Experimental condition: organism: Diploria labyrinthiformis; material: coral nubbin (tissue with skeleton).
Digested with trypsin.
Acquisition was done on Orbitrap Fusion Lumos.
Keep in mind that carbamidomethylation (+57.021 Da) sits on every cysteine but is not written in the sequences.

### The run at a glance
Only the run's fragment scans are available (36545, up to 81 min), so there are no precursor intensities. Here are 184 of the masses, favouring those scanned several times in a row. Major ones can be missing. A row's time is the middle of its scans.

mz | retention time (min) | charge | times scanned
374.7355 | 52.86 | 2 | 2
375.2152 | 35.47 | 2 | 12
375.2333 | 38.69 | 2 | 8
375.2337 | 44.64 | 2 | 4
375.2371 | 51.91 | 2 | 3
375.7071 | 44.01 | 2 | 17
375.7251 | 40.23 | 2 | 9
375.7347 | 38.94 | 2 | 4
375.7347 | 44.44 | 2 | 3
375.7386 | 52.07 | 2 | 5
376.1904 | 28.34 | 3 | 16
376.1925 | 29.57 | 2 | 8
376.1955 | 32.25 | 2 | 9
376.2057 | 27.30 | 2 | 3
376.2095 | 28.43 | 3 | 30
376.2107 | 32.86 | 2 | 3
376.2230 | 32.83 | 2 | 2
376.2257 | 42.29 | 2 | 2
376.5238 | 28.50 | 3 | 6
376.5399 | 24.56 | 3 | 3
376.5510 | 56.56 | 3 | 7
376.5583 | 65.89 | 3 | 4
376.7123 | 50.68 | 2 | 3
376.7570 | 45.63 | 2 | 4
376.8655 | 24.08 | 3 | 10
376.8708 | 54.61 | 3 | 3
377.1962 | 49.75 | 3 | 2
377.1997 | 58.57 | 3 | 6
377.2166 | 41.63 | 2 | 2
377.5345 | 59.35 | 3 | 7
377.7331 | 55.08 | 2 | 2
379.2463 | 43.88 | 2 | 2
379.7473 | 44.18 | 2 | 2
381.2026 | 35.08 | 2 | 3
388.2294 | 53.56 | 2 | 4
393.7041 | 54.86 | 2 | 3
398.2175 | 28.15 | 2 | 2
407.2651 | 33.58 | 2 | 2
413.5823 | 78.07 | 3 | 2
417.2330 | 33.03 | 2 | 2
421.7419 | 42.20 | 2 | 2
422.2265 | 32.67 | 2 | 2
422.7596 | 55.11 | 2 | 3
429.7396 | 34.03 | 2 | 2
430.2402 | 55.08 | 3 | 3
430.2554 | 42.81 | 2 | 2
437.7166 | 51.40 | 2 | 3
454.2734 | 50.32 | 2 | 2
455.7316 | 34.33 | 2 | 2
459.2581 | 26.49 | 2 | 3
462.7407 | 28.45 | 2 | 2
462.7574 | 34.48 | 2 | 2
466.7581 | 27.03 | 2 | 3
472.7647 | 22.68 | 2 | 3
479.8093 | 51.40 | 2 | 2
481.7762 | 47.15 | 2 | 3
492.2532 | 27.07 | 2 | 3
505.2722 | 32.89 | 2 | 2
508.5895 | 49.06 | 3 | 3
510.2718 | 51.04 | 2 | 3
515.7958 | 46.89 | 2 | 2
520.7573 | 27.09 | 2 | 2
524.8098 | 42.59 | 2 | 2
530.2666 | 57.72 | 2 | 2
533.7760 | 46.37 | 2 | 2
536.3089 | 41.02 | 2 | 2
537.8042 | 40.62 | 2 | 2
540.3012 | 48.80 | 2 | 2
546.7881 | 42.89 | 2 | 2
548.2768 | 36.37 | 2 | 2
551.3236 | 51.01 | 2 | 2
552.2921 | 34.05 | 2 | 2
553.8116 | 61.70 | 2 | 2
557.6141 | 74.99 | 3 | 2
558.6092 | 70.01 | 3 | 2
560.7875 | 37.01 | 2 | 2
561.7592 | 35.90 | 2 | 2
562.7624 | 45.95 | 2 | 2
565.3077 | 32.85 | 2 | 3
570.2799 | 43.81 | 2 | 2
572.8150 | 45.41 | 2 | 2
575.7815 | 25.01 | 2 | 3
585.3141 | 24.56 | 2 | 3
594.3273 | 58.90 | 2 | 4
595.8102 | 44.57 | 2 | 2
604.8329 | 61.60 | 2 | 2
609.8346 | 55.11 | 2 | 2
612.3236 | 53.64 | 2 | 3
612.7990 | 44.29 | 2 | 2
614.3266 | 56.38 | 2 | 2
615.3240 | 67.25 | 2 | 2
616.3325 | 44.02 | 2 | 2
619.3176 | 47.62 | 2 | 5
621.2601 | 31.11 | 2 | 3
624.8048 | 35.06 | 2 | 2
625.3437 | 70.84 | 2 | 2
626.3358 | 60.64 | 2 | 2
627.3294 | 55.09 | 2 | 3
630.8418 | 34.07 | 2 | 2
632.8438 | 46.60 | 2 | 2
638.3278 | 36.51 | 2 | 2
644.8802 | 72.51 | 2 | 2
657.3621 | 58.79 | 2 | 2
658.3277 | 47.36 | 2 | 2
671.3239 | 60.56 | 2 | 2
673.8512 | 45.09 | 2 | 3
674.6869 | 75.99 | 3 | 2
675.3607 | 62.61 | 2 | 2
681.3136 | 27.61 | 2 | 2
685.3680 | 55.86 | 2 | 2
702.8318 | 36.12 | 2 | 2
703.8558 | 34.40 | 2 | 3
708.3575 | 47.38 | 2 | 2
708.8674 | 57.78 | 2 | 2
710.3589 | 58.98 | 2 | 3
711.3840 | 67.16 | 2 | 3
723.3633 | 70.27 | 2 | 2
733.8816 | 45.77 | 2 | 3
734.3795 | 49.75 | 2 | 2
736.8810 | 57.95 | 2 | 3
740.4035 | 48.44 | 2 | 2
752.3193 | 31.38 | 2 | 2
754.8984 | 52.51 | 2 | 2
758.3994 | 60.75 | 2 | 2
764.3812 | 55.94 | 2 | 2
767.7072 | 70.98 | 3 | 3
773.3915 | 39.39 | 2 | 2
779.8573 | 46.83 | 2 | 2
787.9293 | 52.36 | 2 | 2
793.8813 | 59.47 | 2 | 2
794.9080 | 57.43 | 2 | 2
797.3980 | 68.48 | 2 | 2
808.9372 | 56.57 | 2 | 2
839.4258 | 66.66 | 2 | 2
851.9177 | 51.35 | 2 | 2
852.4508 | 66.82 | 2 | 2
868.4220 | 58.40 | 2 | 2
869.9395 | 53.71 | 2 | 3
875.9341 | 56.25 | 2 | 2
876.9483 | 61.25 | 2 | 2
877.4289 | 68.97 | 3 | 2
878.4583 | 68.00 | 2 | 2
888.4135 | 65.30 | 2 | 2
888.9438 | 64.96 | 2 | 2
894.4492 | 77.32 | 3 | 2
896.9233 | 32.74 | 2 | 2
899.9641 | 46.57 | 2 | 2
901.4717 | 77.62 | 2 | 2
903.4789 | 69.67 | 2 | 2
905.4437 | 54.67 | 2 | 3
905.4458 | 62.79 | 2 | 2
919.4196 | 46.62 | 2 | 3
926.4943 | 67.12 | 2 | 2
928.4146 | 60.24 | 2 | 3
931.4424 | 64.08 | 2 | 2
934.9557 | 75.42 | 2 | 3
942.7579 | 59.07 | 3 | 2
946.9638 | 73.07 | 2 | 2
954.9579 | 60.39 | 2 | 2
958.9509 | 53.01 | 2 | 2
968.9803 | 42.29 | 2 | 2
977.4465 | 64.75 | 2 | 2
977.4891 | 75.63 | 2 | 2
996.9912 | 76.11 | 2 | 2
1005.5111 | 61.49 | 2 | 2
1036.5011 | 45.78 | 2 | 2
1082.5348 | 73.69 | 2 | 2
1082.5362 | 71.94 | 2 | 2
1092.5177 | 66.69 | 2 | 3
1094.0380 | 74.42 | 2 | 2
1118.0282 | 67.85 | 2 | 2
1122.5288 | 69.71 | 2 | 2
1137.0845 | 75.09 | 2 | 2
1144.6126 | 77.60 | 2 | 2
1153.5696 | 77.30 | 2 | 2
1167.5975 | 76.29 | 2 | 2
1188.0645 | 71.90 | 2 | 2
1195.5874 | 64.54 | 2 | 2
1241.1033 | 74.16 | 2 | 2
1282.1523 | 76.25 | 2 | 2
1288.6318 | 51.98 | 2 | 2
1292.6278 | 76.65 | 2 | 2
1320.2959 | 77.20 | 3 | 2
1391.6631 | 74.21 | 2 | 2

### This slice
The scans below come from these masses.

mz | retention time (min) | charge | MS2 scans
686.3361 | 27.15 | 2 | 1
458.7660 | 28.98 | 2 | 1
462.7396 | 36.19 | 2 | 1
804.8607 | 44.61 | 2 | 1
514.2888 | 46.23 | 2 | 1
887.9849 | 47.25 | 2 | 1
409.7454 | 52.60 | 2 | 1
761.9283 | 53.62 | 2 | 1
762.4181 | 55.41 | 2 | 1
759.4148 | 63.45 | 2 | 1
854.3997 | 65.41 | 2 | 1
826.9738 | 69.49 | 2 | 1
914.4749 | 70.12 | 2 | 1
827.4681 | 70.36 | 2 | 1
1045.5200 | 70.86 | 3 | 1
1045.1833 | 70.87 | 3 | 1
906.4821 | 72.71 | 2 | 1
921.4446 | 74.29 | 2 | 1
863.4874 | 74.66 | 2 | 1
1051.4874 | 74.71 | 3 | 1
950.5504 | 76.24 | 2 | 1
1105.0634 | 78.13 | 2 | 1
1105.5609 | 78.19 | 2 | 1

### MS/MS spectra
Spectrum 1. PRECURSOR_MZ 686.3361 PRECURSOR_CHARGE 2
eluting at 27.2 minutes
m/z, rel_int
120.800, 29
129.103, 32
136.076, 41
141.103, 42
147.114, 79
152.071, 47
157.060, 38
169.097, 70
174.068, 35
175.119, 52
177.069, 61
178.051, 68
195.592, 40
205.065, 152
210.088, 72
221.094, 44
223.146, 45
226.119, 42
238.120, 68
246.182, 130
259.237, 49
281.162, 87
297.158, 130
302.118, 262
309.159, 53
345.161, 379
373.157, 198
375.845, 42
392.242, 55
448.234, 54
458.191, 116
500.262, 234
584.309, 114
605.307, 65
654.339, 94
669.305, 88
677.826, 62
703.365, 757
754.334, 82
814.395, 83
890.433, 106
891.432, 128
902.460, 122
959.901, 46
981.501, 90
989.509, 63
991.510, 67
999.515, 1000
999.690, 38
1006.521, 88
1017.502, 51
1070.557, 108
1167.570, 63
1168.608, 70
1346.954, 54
Assigned peaks: 147.114 is y1 | 246.182 is y2 | 703.365 is y7 | 902.460 is y9 | 999.515 is y10 | 500.262 is y10^2 | 1070.557 is y11 | 584.309 is y12^2 | 205.065 is b2 | 302.118 is b3 | 373.157 is b4 | 669.305 is b7 | 129.103 is y1-H2O | 814.395 is y8-NH3 | 981.501 is y10-H2O | 238.120 is b3-CH4SO | 309.159 is b4-CH4SO | 605.307 is b7-CH4SO | 177.069 is a2 | 345.161 is a4 | 654.339 is parent-CH4SO^2 | 677.826 is parent-NH3^2 | 141.103 is internal PA-CO | 169.097 is internal PA | 226.119 is internal QP | 297.158 is internal PAQ | 458.191 is internal PGTSN(deam)
First choice: M(ox)GPAPAQPGTSN(deam)VK
Assignment confidence: very high, 98%
Also possible: none close

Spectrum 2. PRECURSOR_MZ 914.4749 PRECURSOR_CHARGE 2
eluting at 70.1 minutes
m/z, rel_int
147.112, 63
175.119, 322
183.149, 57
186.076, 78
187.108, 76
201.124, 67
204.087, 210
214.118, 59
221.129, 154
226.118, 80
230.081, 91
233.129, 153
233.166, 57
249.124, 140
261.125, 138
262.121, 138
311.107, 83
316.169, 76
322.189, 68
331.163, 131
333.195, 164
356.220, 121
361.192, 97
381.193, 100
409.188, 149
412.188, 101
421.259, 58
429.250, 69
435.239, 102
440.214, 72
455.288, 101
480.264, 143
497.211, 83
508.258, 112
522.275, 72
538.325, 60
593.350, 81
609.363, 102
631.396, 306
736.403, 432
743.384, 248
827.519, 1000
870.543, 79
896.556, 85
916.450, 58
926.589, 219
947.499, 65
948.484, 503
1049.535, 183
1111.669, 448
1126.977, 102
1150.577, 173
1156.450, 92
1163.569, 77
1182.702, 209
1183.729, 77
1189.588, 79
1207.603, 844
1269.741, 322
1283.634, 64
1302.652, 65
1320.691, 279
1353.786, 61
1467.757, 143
Assigned peaks: 175.119 is y1 | 322.189 is y2 | 421.259 is y3 | 631.396 is y5 | 827.519 is y7 | 926.589 is y8 | 1111.669 is y10 | 1182.702 is y11 | 1269.741 is y12 | 249.124 is b2 | 412.188 is b3 | 455.288 is y8-NH3^2 | 221.129 is a2
First choice: TFYM(ox)SAGQVPVPIVFR
Assignment confidence: high, 90%
Also possible: none close

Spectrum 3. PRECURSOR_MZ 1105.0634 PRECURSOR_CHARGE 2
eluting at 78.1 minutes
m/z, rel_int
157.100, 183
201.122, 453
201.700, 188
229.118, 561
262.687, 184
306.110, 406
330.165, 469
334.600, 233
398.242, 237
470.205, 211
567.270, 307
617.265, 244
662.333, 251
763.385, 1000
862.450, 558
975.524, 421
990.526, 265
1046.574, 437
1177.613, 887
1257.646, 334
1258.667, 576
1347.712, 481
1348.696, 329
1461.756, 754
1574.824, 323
Assigned peaks: 662.333 is y6 | 763.385 is y7 | 862.450 is y8 | 975.524 is y9 | 1046.574 is y10 | 1177.613 is y11 | 1347.712 is y13 | 1461.756 is y14 | 1574.824 is y15 | 229.118 is b2 | 201.122 is a2
First choice: DLMSWINGIMALVTSDELAK via the M+2 peak
Assignment confidence: very high, 99%
Also possible: none close

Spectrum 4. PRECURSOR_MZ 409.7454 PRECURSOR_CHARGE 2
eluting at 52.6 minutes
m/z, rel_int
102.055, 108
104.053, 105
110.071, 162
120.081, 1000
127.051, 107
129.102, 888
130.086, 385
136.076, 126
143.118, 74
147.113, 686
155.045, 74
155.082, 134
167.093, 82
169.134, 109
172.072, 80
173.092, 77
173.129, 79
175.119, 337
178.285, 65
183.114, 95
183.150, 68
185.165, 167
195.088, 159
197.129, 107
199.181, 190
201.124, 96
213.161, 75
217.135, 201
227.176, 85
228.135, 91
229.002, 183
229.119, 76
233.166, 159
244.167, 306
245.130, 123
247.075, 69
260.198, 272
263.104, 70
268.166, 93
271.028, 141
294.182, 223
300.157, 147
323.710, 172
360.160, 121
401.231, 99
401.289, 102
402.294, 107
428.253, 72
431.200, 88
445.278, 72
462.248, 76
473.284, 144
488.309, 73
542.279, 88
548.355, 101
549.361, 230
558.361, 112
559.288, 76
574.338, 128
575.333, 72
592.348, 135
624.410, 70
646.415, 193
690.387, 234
Assigned peaks: 147.113 is y1 | 260.198 is y2 | 690.387 is y6 | 428.253 is b4 | 559.288 is b5 | 129.102 is y1-H2O | 130.086 is y1-NH3 | 183.114 is b2-NH3 | 401.231 is parent-NH3^2 | 104.053 is M immonium
First choice: KALDMIK
Assignment confidence: high, 90%
Also possible: none close

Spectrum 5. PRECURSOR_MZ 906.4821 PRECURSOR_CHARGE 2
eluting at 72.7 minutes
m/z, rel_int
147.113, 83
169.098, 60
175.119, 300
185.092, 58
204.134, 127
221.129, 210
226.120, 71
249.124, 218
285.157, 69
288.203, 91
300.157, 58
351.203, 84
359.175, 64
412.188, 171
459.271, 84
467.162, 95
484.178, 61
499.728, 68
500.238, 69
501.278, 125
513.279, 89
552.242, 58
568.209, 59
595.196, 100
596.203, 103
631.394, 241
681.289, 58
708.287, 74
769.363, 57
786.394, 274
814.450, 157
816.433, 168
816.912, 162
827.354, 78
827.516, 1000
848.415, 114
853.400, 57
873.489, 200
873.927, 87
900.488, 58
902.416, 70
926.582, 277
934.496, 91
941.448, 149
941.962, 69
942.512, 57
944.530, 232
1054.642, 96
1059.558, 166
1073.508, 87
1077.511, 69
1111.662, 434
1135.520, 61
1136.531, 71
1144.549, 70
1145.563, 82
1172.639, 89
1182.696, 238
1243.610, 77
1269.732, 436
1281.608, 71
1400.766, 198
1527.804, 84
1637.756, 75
Compared with scan 2, the neutral mass is about 15.99 Da lighter. The peaks in common include scan 2's b3, y1, y5, y7, y8, y10, y11 and y12.
Assigned peaks: 175.119 is y1 | 631.394 is y5 | 827.516 is y7 | 926.582 is y8 | 1054.642 is y9 | 1111.662 is y10 | 1182.696 is y11 | 1269.732 is y12 | 1400.766 is y13 | 249.124 is b2 | 412.188 is b3 | 221.129 is a2 | 285.157 is internal GQV
First choice: TFYMSAGQVPVPIVFR
Assignment confidence: very high, 99%
Also possible: none close

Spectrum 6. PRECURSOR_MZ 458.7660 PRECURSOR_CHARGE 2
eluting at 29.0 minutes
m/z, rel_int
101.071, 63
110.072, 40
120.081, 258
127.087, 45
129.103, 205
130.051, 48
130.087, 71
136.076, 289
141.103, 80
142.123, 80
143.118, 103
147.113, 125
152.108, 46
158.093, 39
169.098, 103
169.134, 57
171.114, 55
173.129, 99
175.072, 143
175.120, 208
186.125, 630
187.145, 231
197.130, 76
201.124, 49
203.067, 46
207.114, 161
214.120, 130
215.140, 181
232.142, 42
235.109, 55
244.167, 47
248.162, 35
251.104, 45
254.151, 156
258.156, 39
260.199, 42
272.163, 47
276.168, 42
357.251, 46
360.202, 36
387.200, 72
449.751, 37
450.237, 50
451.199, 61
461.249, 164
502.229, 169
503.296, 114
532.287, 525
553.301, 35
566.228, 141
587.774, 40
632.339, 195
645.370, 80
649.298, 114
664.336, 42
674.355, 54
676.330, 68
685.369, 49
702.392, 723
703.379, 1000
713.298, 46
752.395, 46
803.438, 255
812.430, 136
Assigned peaks: 175.120 is y1 | 232.142 is y2 | 360.202 is y3 | 461.249 is y4 | 532.287 is y5 | 645.370 is y6 | 702.392 is y7 | 803.438 is y8 | 215.140 is b2 | 272.163 is b3 | 158.093 is y1-NH3 | 685.369 is y7-NH3 | 197.130 is b2-H2O | 254.151 is b3-H2O | 187.145 is a2 | 244.167 is a3 | 101.071 is Q immonium
First choice: ITGIATQGR
Assignment confidence: very low, 35%
Also possible: LTGLATQGR (very low, 30%); ITGLATQGR (very low, 30%)

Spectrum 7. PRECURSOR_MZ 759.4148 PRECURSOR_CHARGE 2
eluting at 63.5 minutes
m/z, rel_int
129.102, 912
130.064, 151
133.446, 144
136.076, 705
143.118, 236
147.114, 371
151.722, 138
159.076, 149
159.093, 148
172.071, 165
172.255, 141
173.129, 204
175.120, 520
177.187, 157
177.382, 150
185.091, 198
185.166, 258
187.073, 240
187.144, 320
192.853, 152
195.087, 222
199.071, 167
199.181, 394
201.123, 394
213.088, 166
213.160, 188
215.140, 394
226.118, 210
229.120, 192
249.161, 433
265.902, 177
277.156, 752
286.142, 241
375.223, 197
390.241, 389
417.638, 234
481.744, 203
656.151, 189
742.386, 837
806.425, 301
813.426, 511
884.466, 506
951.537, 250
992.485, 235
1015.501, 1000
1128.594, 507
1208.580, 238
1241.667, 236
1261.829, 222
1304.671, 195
Assigned peaks: 175.120 is y1 | 742.386 is y6 | 813.426 is y7 | 884.466 is y8 | 1015.501 is y9 | 1128.594 is y10 | 1241.667 is y11 | 277.156 is b2 | 390.241 is b3 | 249.161 is a2 | 201.123 is internal DI-CO | 229.120 is internal DI | 136.076 is Y immonium
First choice: IYLIMAAPNDIQR
Assignment confidence: very high, 99%
Also possible: none close

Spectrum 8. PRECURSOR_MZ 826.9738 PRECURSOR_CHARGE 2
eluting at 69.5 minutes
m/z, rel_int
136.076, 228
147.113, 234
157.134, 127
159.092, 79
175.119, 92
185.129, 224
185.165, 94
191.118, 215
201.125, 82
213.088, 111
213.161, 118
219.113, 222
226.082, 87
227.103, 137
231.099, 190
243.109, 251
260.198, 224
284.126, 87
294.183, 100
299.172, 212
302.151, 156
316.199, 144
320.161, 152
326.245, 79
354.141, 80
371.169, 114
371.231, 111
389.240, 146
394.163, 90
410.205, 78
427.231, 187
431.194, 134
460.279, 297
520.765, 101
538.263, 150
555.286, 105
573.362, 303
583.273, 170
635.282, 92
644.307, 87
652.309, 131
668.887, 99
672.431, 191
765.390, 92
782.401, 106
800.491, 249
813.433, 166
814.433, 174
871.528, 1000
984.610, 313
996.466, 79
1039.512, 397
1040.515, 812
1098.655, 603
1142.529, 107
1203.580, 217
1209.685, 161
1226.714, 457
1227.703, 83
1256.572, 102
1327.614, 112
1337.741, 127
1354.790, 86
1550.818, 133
Assigned peaks: 147.113 is y1 | 260.198 is y2 | 389.240 is y3 | 460.279 is y4 | 573.362 is y5 | 672.431 is y6 | 800.491 is y7 | 871.528 is y8 | 984.610 is y9 | 1098.655 is y10 | 1226.714 is y11 | 185.129 is b2 | 299.172 is b3 | 427.231 is b4 | 555.286 is b5 | 371.231 is y3-H2O | 1209.685 is y11-NH3 | 1337.741 is y12-NH3 | 668.887 is y12-H2O^2 | 410.205 is b4-NH3 | 538.263 is b5-NH3 | 652.309 is b6-NH3 | 765.390 is b7-NH3 | 157.134 is a2 | 185.165 is internal VL-CO | 213.161 is internal VL | 243.109 is internal NQ | 371.169 is internal NQQ
First choice: LANQQNIAQVLAELK
Assignment confidence: very high, 99%
Also possible: none close

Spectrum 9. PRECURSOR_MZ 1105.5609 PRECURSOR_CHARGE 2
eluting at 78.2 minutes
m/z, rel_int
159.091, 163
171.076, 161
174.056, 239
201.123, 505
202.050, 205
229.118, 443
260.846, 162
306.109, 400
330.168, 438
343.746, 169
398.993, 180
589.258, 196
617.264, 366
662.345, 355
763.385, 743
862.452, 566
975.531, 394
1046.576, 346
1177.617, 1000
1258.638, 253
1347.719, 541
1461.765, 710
Assigned peaks: 763.385 is y7 | 862.452 is y8 | 975.531 is y9 | 1046.576 is y10 | 1177.617 is y11 | 1347.719 is y13 | 1461.765 is y14 | 229.118 is b2 | 201.123 is a2 | 159.091 is W immonium
First choice: DLMSWINGIMALVTSDELAK via the M+3 peak
Assignment confidence: moderate, 80%
Also possible: DLMSWIN(deam)GIMALVTSDELAK via the M+2 peak (very low, 10%)

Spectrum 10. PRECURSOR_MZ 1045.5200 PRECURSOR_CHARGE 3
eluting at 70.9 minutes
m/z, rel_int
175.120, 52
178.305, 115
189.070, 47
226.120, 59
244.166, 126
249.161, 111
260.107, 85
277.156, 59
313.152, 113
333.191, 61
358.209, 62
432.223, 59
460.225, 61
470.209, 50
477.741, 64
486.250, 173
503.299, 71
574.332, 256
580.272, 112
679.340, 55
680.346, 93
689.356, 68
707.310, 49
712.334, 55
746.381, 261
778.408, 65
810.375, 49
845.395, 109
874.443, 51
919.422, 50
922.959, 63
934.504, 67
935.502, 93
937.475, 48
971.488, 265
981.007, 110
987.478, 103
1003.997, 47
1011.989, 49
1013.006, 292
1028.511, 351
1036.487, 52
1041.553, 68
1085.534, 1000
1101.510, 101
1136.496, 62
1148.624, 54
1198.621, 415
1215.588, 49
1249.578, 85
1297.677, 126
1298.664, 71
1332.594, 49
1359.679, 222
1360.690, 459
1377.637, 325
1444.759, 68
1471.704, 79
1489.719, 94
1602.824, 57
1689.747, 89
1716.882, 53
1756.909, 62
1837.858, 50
Assigned peaks: 175.120 is y1 | 333.191 is y3 | 503.299 is y5 | 574.332 is y6 | 689.356 is y7 | 746.381 is y8 | 874.443 is y9 | 971.488 is y10 | 486.250 is y10^2 | 1028.511 is y11 | 1085.534 is y12 | 1198.621 is y13 | 1297.677 is y14 | 1444.759 is y15 | 1756.909 is y19 | 277.156 is b2 | 1136.496 is b9 | 1249.578 is b10 | 1377.637 is b11 | 845.395 is b15^2 | 477.741 is y10-NH3^2 | 778.408 is y17-NH3^2 | 1471.704 is b29-NH3^2 | 249.161 is a2 | 226.120 is internal QP | 313.152 is internal QPS
First choice: YLDDDTIYHLQPSGAFVIGGPQGDAGLTGR via the M+1 peak
Assignment confidence: very high, 99%
Also possible: none close

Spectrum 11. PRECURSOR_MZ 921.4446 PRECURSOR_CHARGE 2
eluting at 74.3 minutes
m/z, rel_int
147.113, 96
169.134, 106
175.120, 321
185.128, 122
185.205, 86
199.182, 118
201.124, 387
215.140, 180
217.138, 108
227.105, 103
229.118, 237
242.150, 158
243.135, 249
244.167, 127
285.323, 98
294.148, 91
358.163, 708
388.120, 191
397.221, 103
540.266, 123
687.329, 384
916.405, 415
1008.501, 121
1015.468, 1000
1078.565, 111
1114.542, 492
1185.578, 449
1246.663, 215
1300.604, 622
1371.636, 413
Assigned peaks: 175.120 is y1 | 540.266 is y4 | 687.329 is y5 | 916.405 is y7 | 1015.468 is y8 | 1114.542 is y9 | 1185.578 is y10 | 1300.604 is y11 | 1371.636 is y12 | 243.135 is b2 | 358.163 is b3 | 215.140 is a2 | 185.128 is internal LA | 201.124 is internal DL-CO | 229.118 is internal DL
First choice: LEDLADAVVNDFAYMR
Assignment confidence: very high, 99%
Also possible: none close

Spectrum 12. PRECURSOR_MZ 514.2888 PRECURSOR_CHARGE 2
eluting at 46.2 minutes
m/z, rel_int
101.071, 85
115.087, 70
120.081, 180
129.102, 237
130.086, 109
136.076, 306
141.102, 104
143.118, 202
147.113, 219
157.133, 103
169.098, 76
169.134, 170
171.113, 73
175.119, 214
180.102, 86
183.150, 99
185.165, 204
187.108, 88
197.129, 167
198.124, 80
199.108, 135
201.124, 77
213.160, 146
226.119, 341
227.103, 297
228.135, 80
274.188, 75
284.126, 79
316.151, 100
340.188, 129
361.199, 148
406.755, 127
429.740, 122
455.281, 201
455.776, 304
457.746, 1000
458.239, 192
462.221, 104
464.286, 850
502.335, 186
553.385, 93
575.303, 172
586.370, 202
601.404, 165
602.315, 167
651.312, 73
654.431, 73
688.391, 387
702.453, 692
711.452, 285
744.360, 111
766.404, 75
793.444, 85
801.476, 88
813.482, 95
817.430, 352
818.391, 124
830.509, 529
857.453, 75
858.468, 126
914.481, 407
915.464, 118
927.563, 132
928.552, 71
Assigned peaks: 147.113 is y1 | 462.221 is y4 | 575.303 is y5 | 688.391 is y6 | 817.430 is y7 | 914.481 is y8 | 457.746 is y8^2 | 340.188 is b3 | 129.102 is y1-H2O | 130.086 is y1-NH3 | 187.108 is y2-NH3 | 316.151 is y3-NH3 | 183.150 is a2
First choice: LPELIEEGK
Assignment confidence: high, 85%
Also possible: none close

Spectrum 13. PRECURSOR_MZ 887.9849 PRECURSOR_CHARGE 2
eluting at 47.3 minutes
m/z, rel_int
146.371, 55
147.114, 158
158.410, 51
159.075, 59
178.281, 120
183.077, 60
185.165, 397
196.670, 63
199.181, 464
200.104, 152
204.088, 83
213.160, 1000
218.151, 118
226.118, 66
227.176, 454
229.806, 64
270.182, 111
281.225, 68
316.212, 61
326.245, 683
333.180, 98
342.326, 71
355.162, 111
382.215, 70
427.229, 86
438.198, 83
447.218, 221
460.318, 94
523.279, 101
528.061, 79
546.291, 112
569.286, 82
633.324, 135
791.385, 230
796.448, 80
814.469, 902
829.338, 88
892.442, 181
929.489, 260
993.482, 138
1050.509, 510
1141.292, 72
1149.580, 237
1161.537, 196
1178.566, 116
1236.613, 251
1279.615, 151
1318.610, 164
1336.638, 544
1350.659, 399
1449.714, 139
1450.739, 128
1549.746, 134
Assigned peaks: 147.114 is y1 | 218.151 is y2 | 333.180 is y3 | 447.218 is y4 | 546.291 is y5 | 633.324 is y6 | 791.385 is y8 | 892.442 is y9 | 993.482 is y10 | 1050.509 is y11 | 1178.566 is y12 | 1279.615 is y13 | 1336.638 is y14 | 1449.714 is y15 | 213.160 is b2 | 326.245 is b3 | 1161.537 is y12-NH3 | 1318.610 is y14-H2O | 185.165 is a2 | 159.075 is internal GT | 199.181 is internal LI-CO | 227.176 is internal LI
First choice: IVLIGTQGTTGTSVNN(deam)AK
Assignment confidence: high, 90%
Also possible: IVLIGTQGTTGTSVN(deam)NAK (very low, 10%)

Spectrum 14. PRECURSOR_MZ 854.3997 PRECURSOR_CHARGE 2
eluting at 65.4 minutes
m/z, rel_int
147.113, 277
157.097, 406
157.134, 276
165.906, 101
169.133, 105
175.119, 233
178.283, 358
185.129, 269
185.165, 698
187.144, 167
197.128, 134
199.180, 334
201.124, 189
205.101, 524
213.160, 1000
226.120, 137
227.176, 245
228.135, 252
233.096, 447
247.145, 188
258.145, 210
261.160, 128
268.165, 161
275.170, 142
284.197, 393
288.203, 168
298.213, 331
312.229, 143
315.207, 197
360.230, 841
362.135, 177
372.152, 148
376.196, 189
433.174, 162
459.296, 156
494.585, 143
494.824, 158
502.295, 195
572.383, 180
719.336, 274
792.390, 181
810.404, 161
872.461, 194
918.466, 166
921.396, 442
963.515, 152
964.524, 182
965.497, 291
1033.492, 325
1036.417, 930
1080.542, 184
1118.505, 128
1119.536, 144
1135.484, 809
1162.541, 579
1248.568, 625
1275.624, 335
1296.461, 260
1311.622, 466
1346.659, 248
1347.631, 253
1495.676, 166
Assigned peaks: 147.113 is y1 | 275.170 is y2 | 502.295 is y4 | 918.466 is y7 | 1033.492 is y8 | 1162.541 is y9 | 1275.624 is y10 | 1346.659 is y11 | 233.096 is b2 | 362.135 is b3 | 433.174 is b4 | 258.145 is y2-NH3 | 205.101 is a2
First choice: TMEALEDTWENLQK
Assignment confidence: very high, 99%
Also possible: none close

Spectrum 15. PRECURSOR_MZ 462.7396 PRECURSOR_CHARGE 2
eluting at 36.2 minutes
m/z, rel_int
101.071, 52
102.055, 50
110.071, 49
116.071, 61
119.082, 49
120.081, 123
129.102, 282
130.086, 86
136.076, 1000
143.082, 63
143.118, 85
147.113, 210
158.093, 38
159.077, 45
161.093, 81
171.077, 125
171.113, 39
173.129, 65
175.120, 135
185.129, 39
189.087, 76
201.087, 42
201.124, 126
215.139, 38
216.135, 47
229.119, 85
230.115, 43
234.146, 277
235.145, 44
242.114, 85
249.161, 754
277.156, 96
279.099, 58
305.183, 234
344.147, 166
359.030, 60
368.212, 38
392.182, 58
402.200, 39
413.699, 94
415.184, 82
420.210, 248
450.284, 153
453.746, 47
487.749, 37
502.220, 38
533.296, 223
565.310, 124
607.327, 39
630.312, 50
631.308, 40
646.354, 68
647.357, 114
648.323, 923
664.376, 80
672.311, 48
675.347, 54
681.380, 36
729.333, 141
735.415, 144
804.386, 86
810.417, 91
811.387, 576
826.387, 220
Assigned peaks: 147.113 is y1 | 234.146 is y2 | 305.183 is y3 | 420.210 is y4 | 533.296 is y5 | 648.323 is y6 | 811.387 is y7 | 277.156 is b2 | 392.182 is b3 | 129.102 is y1-H2O | 130.086 is y1-NH3 | 216.135 is y2-H2O | 402.200 is y4-H2O | 630.312 is y6-H2O | 249.161 is a2 | 159.077 is internal AS | 201.124 is internal DI-CO | 229.119 is internal DI | 279.099 is internal YD | 344.147 is internal DID | 415.184 is internal DIDA | 136.076 is Y immonium
First choice: LYDIDASK
Assignment confidence: very high, 98%
Also possible: none close

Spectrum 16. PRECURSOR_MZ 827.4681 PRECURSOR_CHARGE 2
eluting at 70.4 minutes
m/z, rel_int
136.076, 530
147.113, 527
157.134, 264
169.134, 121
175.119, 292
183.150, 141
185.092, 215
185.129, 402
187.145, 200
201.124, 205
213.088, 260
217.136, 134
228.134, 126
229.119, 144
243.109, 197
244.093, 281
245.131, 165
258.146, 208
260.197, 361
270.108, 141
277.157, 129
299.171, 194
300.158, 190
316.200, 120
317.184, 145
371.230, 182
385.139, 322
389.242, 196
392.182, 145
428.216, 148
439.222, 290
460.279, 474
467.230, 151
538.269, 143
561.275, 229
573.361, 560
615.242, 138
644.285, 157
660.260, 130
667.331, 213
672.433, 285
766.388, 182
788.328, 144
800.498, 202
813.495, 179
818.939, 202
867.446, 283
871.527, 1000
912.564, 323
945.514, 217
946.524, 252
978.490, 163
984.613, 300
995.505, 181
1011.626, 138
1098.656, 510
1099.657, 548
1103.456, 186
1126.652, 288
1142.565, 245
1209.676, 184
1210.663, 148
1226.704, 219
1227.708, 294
Relative to scan 8, this peptide measures about 0.99 Da heavier. The peaks in common include that scan's y4, y5, y6, y7, y8, y9, y10 and y11. Shifted by that mass: that scan's b3 to 300.158, b4 to 428.216.
Assigned peaks: 147.113 is y1 | 260.197 is y2 | 389.242 is y3 | 460.279 is y4 | 573.361 is y5 | 672.433 is y6 | 800.498 is y7 | 871.527 is y8 | 984.613 is y9 | 1098.656 is y10 | 1226.704 is y11 | 185.129 is b2 | 300.158 is b3 | 428.216 is b4 | 371.230 is y3-H2O | 1209.676 is y11-NH3 | 538.269 is b5-H2O | 157.134 is a2 | 228.134 is internal NI | 243.109 is internal QN | 244.093 is internal N(deam)Q | 299.171 is internal NIA | 1099.657 is y10 13C | 1227.708 is y11 13C
First choice: LAN(deam)QQNIAQVLAELK
Assignment confidence: high, 90%
Also possible: LANQ(deam)QNIAQVLAELK (very low, 5%)

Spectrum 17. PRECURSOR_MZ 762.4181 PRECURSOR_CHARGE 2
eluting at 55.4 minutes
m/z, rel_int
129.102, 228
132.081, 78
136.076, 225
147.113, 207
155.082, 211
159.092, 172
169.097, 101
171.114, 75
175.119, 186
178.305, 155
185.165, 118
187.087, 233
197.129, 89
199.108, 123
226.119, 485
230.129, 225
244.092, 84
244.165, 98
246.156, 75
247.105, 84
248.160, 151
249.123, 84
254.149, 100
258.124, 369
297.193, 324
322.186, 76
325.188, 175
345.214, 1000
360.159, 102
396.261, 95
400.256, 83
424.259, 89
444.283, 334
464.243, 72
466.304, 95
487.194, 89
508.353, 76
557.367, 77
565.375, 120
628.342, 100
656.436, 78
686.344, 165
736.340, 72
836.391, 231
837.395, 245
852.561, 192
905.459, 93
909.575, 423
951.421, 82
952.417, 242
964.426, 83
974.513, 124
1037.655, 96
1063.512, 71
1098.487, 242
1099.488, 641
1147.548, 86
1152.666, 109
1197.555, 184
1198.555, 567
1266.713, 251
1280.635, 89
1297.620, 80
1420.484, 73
Assigned peaks: 147.113 is y1 | 248.160 is y2 | 345.214 is y3 | 444.283 is y4 | 557.367 is y5 | 656.436 is y6 | 852.561 is y8 | 909.575 is y9 | 1152.666 is y11 | 1266.713 is y12 | 258.124 is b2 | 487.194 is b4 | 129.102 is y1-H2O | 230.129 is a2 | 254.149 is internal GPV | 508.353 is internal PVVIV | 159.092 is W immonium
First choice: AWNN(deam)QGPVVIVPTK
Assignment confidence: high, 95%
Also possible: AWN(deam)NQGPVVIVPTK (very low, 5%)

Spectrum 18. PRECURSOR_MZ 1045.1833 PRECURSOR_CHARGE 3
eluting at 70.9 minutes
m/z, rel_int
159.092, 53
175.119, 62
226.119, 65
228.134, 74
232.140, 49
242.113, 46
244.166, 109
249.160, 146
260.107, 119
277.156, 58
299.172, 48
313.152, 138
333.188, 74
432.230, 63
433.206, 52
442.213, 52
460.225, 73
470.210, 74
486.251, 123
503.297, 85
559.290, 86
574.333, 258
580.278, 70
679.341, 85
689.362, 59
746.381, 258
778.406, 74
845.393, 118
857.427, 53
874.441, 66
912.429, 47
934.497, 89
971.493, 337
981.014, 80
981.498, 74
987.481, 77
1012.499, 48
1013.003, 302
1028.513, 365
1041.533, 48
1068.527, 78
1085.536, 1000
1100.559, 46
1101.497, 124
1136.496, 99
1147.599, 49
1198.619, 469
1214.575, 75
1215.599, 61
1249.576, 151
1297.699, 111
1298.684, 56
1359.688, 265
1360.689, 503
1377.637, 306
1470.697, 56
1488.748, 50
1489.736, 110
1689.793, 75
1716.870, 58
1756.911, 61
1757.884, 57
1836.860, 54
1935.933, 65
Assigned peaks: 175.119 is y1 | 232.140 is y2 | 333.188 is y3 | 503.297 is y5 | 574.333 is y6 | 689.362 is y7 | 746.381 is y8 | 874.441 is y9 | 971.493 is y10 | 486.251 is y10^2 | 1028.513 is y11 | 1085.536 is y12 | 1198.619 is y13 | 1297.699 is y14 | 1756.911 is y19 | 277.156 is b2 | 1136.496 is b9 | 1249.576 is b10 | 1377.637 is b11 | 1689.793 is b15 | 845.393 is b15^2 | 1836.860 is b16 | 1935.933 is b17 | 857.427 is y9-NH3 | 1068.527 is y12-NH3 | 778.406 is y17-NH3^2 | 1214.575 is b23-NH3^2 | 249.160 is a2 | 226.119 is internal QP | 228.134 is internal IGG | 242.113 is internal PSG | 313.152 is internal QPS | 559.290 is internal PSGAFV
First choice: YLDDDTIYHLQPSGAFVIGGPQGDAGLTGR
Assignment confidence: very high, 99%
Also possible: none close

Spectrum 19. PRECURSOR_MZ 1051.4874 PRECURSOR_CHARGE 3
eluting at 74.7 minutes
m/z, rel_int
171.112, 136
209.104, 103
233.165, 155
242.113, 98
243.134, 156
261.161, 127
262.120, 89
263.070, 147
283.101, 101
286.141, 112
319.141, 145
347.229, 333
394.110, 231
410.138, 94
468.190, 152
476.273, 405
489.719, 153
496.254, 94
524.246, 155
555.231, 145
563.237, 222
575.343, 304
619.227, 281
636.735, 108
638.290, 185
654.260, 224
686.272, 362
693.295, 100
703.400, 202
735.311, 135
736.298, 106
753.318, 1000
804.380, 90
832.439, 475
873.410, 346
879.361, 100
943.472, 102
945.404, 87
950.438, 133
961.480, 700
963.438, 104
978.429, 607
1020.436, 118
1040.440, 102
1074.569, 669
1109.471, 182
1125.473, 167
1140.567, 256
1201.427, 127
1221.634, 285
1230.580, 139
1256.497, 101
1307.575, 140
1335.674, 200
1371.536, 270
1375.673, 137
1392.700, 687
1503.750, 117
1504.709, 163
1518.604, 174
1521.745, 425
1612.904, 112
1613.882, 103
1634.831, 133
Assigned peaks: 347.229 is y3 | 476.273 is y4 | 575.343 is y5 | 703.400 is y6 | 832.439 is y7 | 961.480 is y8 | 1074.569 is y9 | 1221.634 is y10 | 1335.674 is y11 | 524.246 is b5 | 943.472 is y8-H2O | 496.254 is a5
First choice: IADSHGDPQMMDFIEENFLEEQVESIK via the M+1 peak
Assignment confidence: high, 85%
Also possible: none close

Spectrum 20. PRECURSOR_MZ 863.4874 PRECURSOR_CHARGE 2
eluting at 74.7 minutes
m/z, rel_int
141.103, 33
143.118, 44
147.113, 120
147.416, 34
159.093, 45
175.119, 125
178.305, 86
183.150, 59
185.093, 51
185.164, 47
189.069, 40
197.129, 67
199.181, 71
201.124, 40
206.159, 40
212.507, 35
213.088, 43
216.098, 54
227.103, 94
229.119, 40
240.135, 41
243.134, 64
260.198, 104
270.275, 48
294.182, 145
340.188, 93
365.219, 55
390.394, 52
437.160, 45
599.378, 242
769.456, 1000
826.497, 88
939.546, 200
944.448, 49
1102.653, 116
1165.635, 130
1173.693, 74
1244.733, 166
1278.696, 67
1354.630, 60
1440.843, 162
Assigned peaks: 147.113 is y1 | 260.198 is y2 | 599.378 is y5 | 826.497 is y7 | 1102.653 is y9 | 1173.693 is y10 | 1244.733 is y11 | 1440.843 is y13 | 769.456 is y14^2 | 189.069 is b2 | 197.129 is internal PV | 227.103 is internal PE | 243.134 is internal EI | 294.182 is internal PPV | 340.188 is internal IPE | 365.219 is internal PPVA
First choice: GMPPVAAYLNIPEIIK
Assignment confidence: very high, 99%
Also possible: none close

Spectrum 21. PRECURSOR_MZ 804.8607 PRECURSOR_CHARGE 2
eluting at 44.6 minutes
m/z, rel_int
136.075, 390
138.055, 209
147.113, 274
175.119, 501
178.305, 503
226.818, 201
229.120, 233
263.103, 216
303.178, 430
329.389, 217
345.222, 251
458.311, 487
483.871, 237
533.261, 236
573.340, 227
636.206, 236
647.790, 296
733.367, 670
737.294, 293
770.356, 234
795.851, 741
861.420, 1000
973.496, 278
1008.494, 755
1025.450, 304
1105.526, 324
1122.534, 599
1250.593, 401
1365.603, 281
Assigned peaks: 175.119 is y1 | 345.222 is y3 | 458.311 is y4 | 573.340 is y5 | 733.367 is y6 | 861.420 is y7 | 1008.494 is y8 | 1122.534 is y9 | 1250.593 is y10 | 1365.603 is y11 | 1105.526 is y9-NH3 | 795.851 is parent-H2O^2 | 229.120 is internal DL
First choice: QDDQNFQCDLAVR
Assignment confidence: very high, 99%
Also possible: none close

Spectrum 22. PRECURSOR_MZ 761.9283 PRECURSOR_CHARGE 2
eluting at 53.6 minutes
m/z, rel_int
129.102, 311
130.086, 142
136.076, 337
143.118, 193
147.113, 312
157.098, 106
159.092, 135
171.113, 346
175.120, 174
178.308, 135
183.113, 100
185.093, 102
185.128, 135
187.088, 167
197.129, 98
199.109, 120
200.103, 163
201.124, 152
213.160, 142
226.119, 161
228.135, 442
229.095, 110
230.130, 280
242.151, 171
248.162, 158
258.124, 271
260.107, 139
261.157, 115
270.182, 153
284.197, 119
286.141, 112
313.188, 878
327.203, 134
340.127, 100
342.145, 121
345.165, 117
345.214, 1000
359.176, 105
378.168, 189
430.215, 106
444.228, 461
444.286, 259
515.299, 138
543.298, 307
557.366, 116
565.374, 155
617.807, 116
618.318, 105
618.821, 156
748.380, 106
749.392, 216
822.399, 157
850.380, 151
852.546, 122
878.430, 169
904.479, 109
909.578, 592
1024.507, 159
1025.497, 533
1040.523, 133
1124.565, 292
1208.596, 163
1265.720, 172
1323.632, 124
Compared with scan 17, the neutral mass is about 0.98 Da lighter. Recurring here: scan 17's b2, y1, y2, y3, y4, y5, y8 and y9. Shifted by that mass: scan 17's y12 to 1265.720.
Assigned peaks: 147.113 is y1 | 248.162 is y2 | 345.214 is y3 | 444.286 is y4 | 557.366 is y5 | 852.546 is y8 | 909.578 is y9 | 1265.720 is y12 | 258.124 is b2 | 129.102 is y1-H2O | 130.086 is y1-NH3 | 327.203 is y3-H2O | 850.380 is b8-NH3 | 230.130 is a2 | 159.092 is W immonium
First choice: AWNNQGPVVIVPTK
Assignment confidence: very high, 99%
Also possible: none close

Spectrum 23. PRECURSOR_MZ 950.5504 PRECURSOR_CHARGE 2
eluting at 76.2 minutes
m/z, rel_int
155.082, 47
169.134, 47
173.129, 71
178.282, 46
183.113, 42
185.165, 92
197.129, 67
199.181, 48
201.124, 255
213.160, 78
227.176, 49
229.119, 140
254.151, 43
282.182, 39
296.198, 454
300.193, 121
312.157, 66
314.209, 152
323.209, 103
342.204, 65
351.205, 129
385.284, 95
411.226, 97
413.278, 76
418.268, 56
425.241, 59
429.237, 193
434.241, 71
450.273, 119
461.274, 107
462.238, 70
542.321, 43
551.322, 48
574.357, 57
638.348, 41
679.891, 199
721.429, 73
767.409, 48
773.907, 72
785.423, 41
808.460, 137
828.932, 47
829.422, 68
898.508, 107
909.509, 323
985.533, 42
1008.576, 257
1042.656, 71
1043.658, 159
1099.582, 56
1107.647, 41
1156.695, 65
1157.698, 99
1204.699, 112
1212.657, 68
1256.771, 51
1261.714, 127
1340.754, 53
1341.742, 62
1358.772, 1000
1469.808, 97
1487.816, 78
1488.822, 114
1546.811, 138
Assigned peaks: 461.274 is y4 | 574.357 is y5 | 721.429 is y6 | 808.460 is y7 | 909.509 is y8 | 1008.576 is y9 | 1107.647 is y10 | 1204.699 is y11 | 1261.714 is y12 | 1358.772 is y13 | 679.891 is y13^2 | 1487.816 is y14 | 201.124 is b2 | 314.209 is b3 | 413.278 is b4 | 542.321 is b5 | 1340.754 is y13-H2O | 1341.742 is y13-NH3 | 1469.808 is y14-H2O | 183.113 is b2-H2O | 296.198 is b3-H2O | 173.129 is a2 | 385.284 is a4 | 155.082 is internal PG | 169.134 is internal PV-CO | 185.165 is internal LV-CO | 197.129 is internal PV | 213.160 is internal LV | 229.119 is internal VE | 254.151 is internal GPV | 282.182 is internal SLV-H2O | 300.193 is internal SLV | 342.204 is internal LVE | 351.205 is internal PGPV | 429.237 is internal SLVE | 450.273 is internal PGPVV | 462.238 is internal FISN | 551.322 is internal PGPVVT | 1488.822 is y14 13C
First choice: ISLVEPGPVVTSFISNLK
Assignment confidence: very high, 99%
Also possible: none close

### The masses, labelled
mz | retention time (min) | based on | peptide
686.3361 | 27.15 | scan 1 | M(ox)GPAPAQPGTSN(deam)VK
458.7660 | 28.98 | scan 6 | ITGIATQGR (I or L uncertain)
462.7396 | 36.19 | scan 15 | LYDIDASK
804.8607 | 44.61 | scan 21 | QDDQNFQCDLAVR
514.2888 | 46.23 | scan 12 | LPELIEEGK
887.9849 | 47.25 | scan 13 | IVLIGTQGTTGTSVNN(deam)AK (site uncertain)
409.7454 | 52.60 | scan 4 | KALDMIK
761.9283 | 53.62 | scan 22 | AWNNQGPVVIVPTK
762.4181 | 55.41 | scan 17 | AWNN(deam)QGPVVIVPTK (site uncertain)
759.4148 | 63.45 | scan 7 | IYLIMAAPNDIQR
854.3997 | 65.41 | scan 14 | TMEALEDTWENLQK
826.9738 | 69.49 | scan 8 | LANQQNIAQVLAELK
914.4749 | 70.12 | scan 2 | TFYM(ox)SAGQVPVPIVFR
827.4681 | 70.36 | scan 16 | LAN(deam)QQNIAQVLAELK (site uncertain)
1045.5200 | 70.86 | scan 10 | YLDDDTIYHLQPSGAFVIGGPQGDAGLTGR via the M+1 peak
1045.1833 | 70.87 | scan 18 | YLDDDTIYHLQPSGAFVIGGPQGDAGLTGR
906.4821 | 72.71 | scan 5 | TFYMSAGQVPVPIVFR
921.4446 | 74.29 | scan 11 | LEDLADAVVNDFAYMR
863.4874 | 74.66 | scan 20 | GMPPVAAYLNIPEIIK
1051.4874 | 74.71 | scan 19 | IADSHGDPQMMDFIEENFLEEQVESIK via the M+1 peak
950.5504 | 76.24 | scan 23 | ISLVEPGPVVTSFISNLK
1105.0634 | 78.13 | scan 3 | DLMSWINGIMALVTSDELAK via the M+2 peak
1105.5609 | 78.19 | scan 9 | DLMSWINGIMALVTSDELAK via the M+3 peak (uncertain)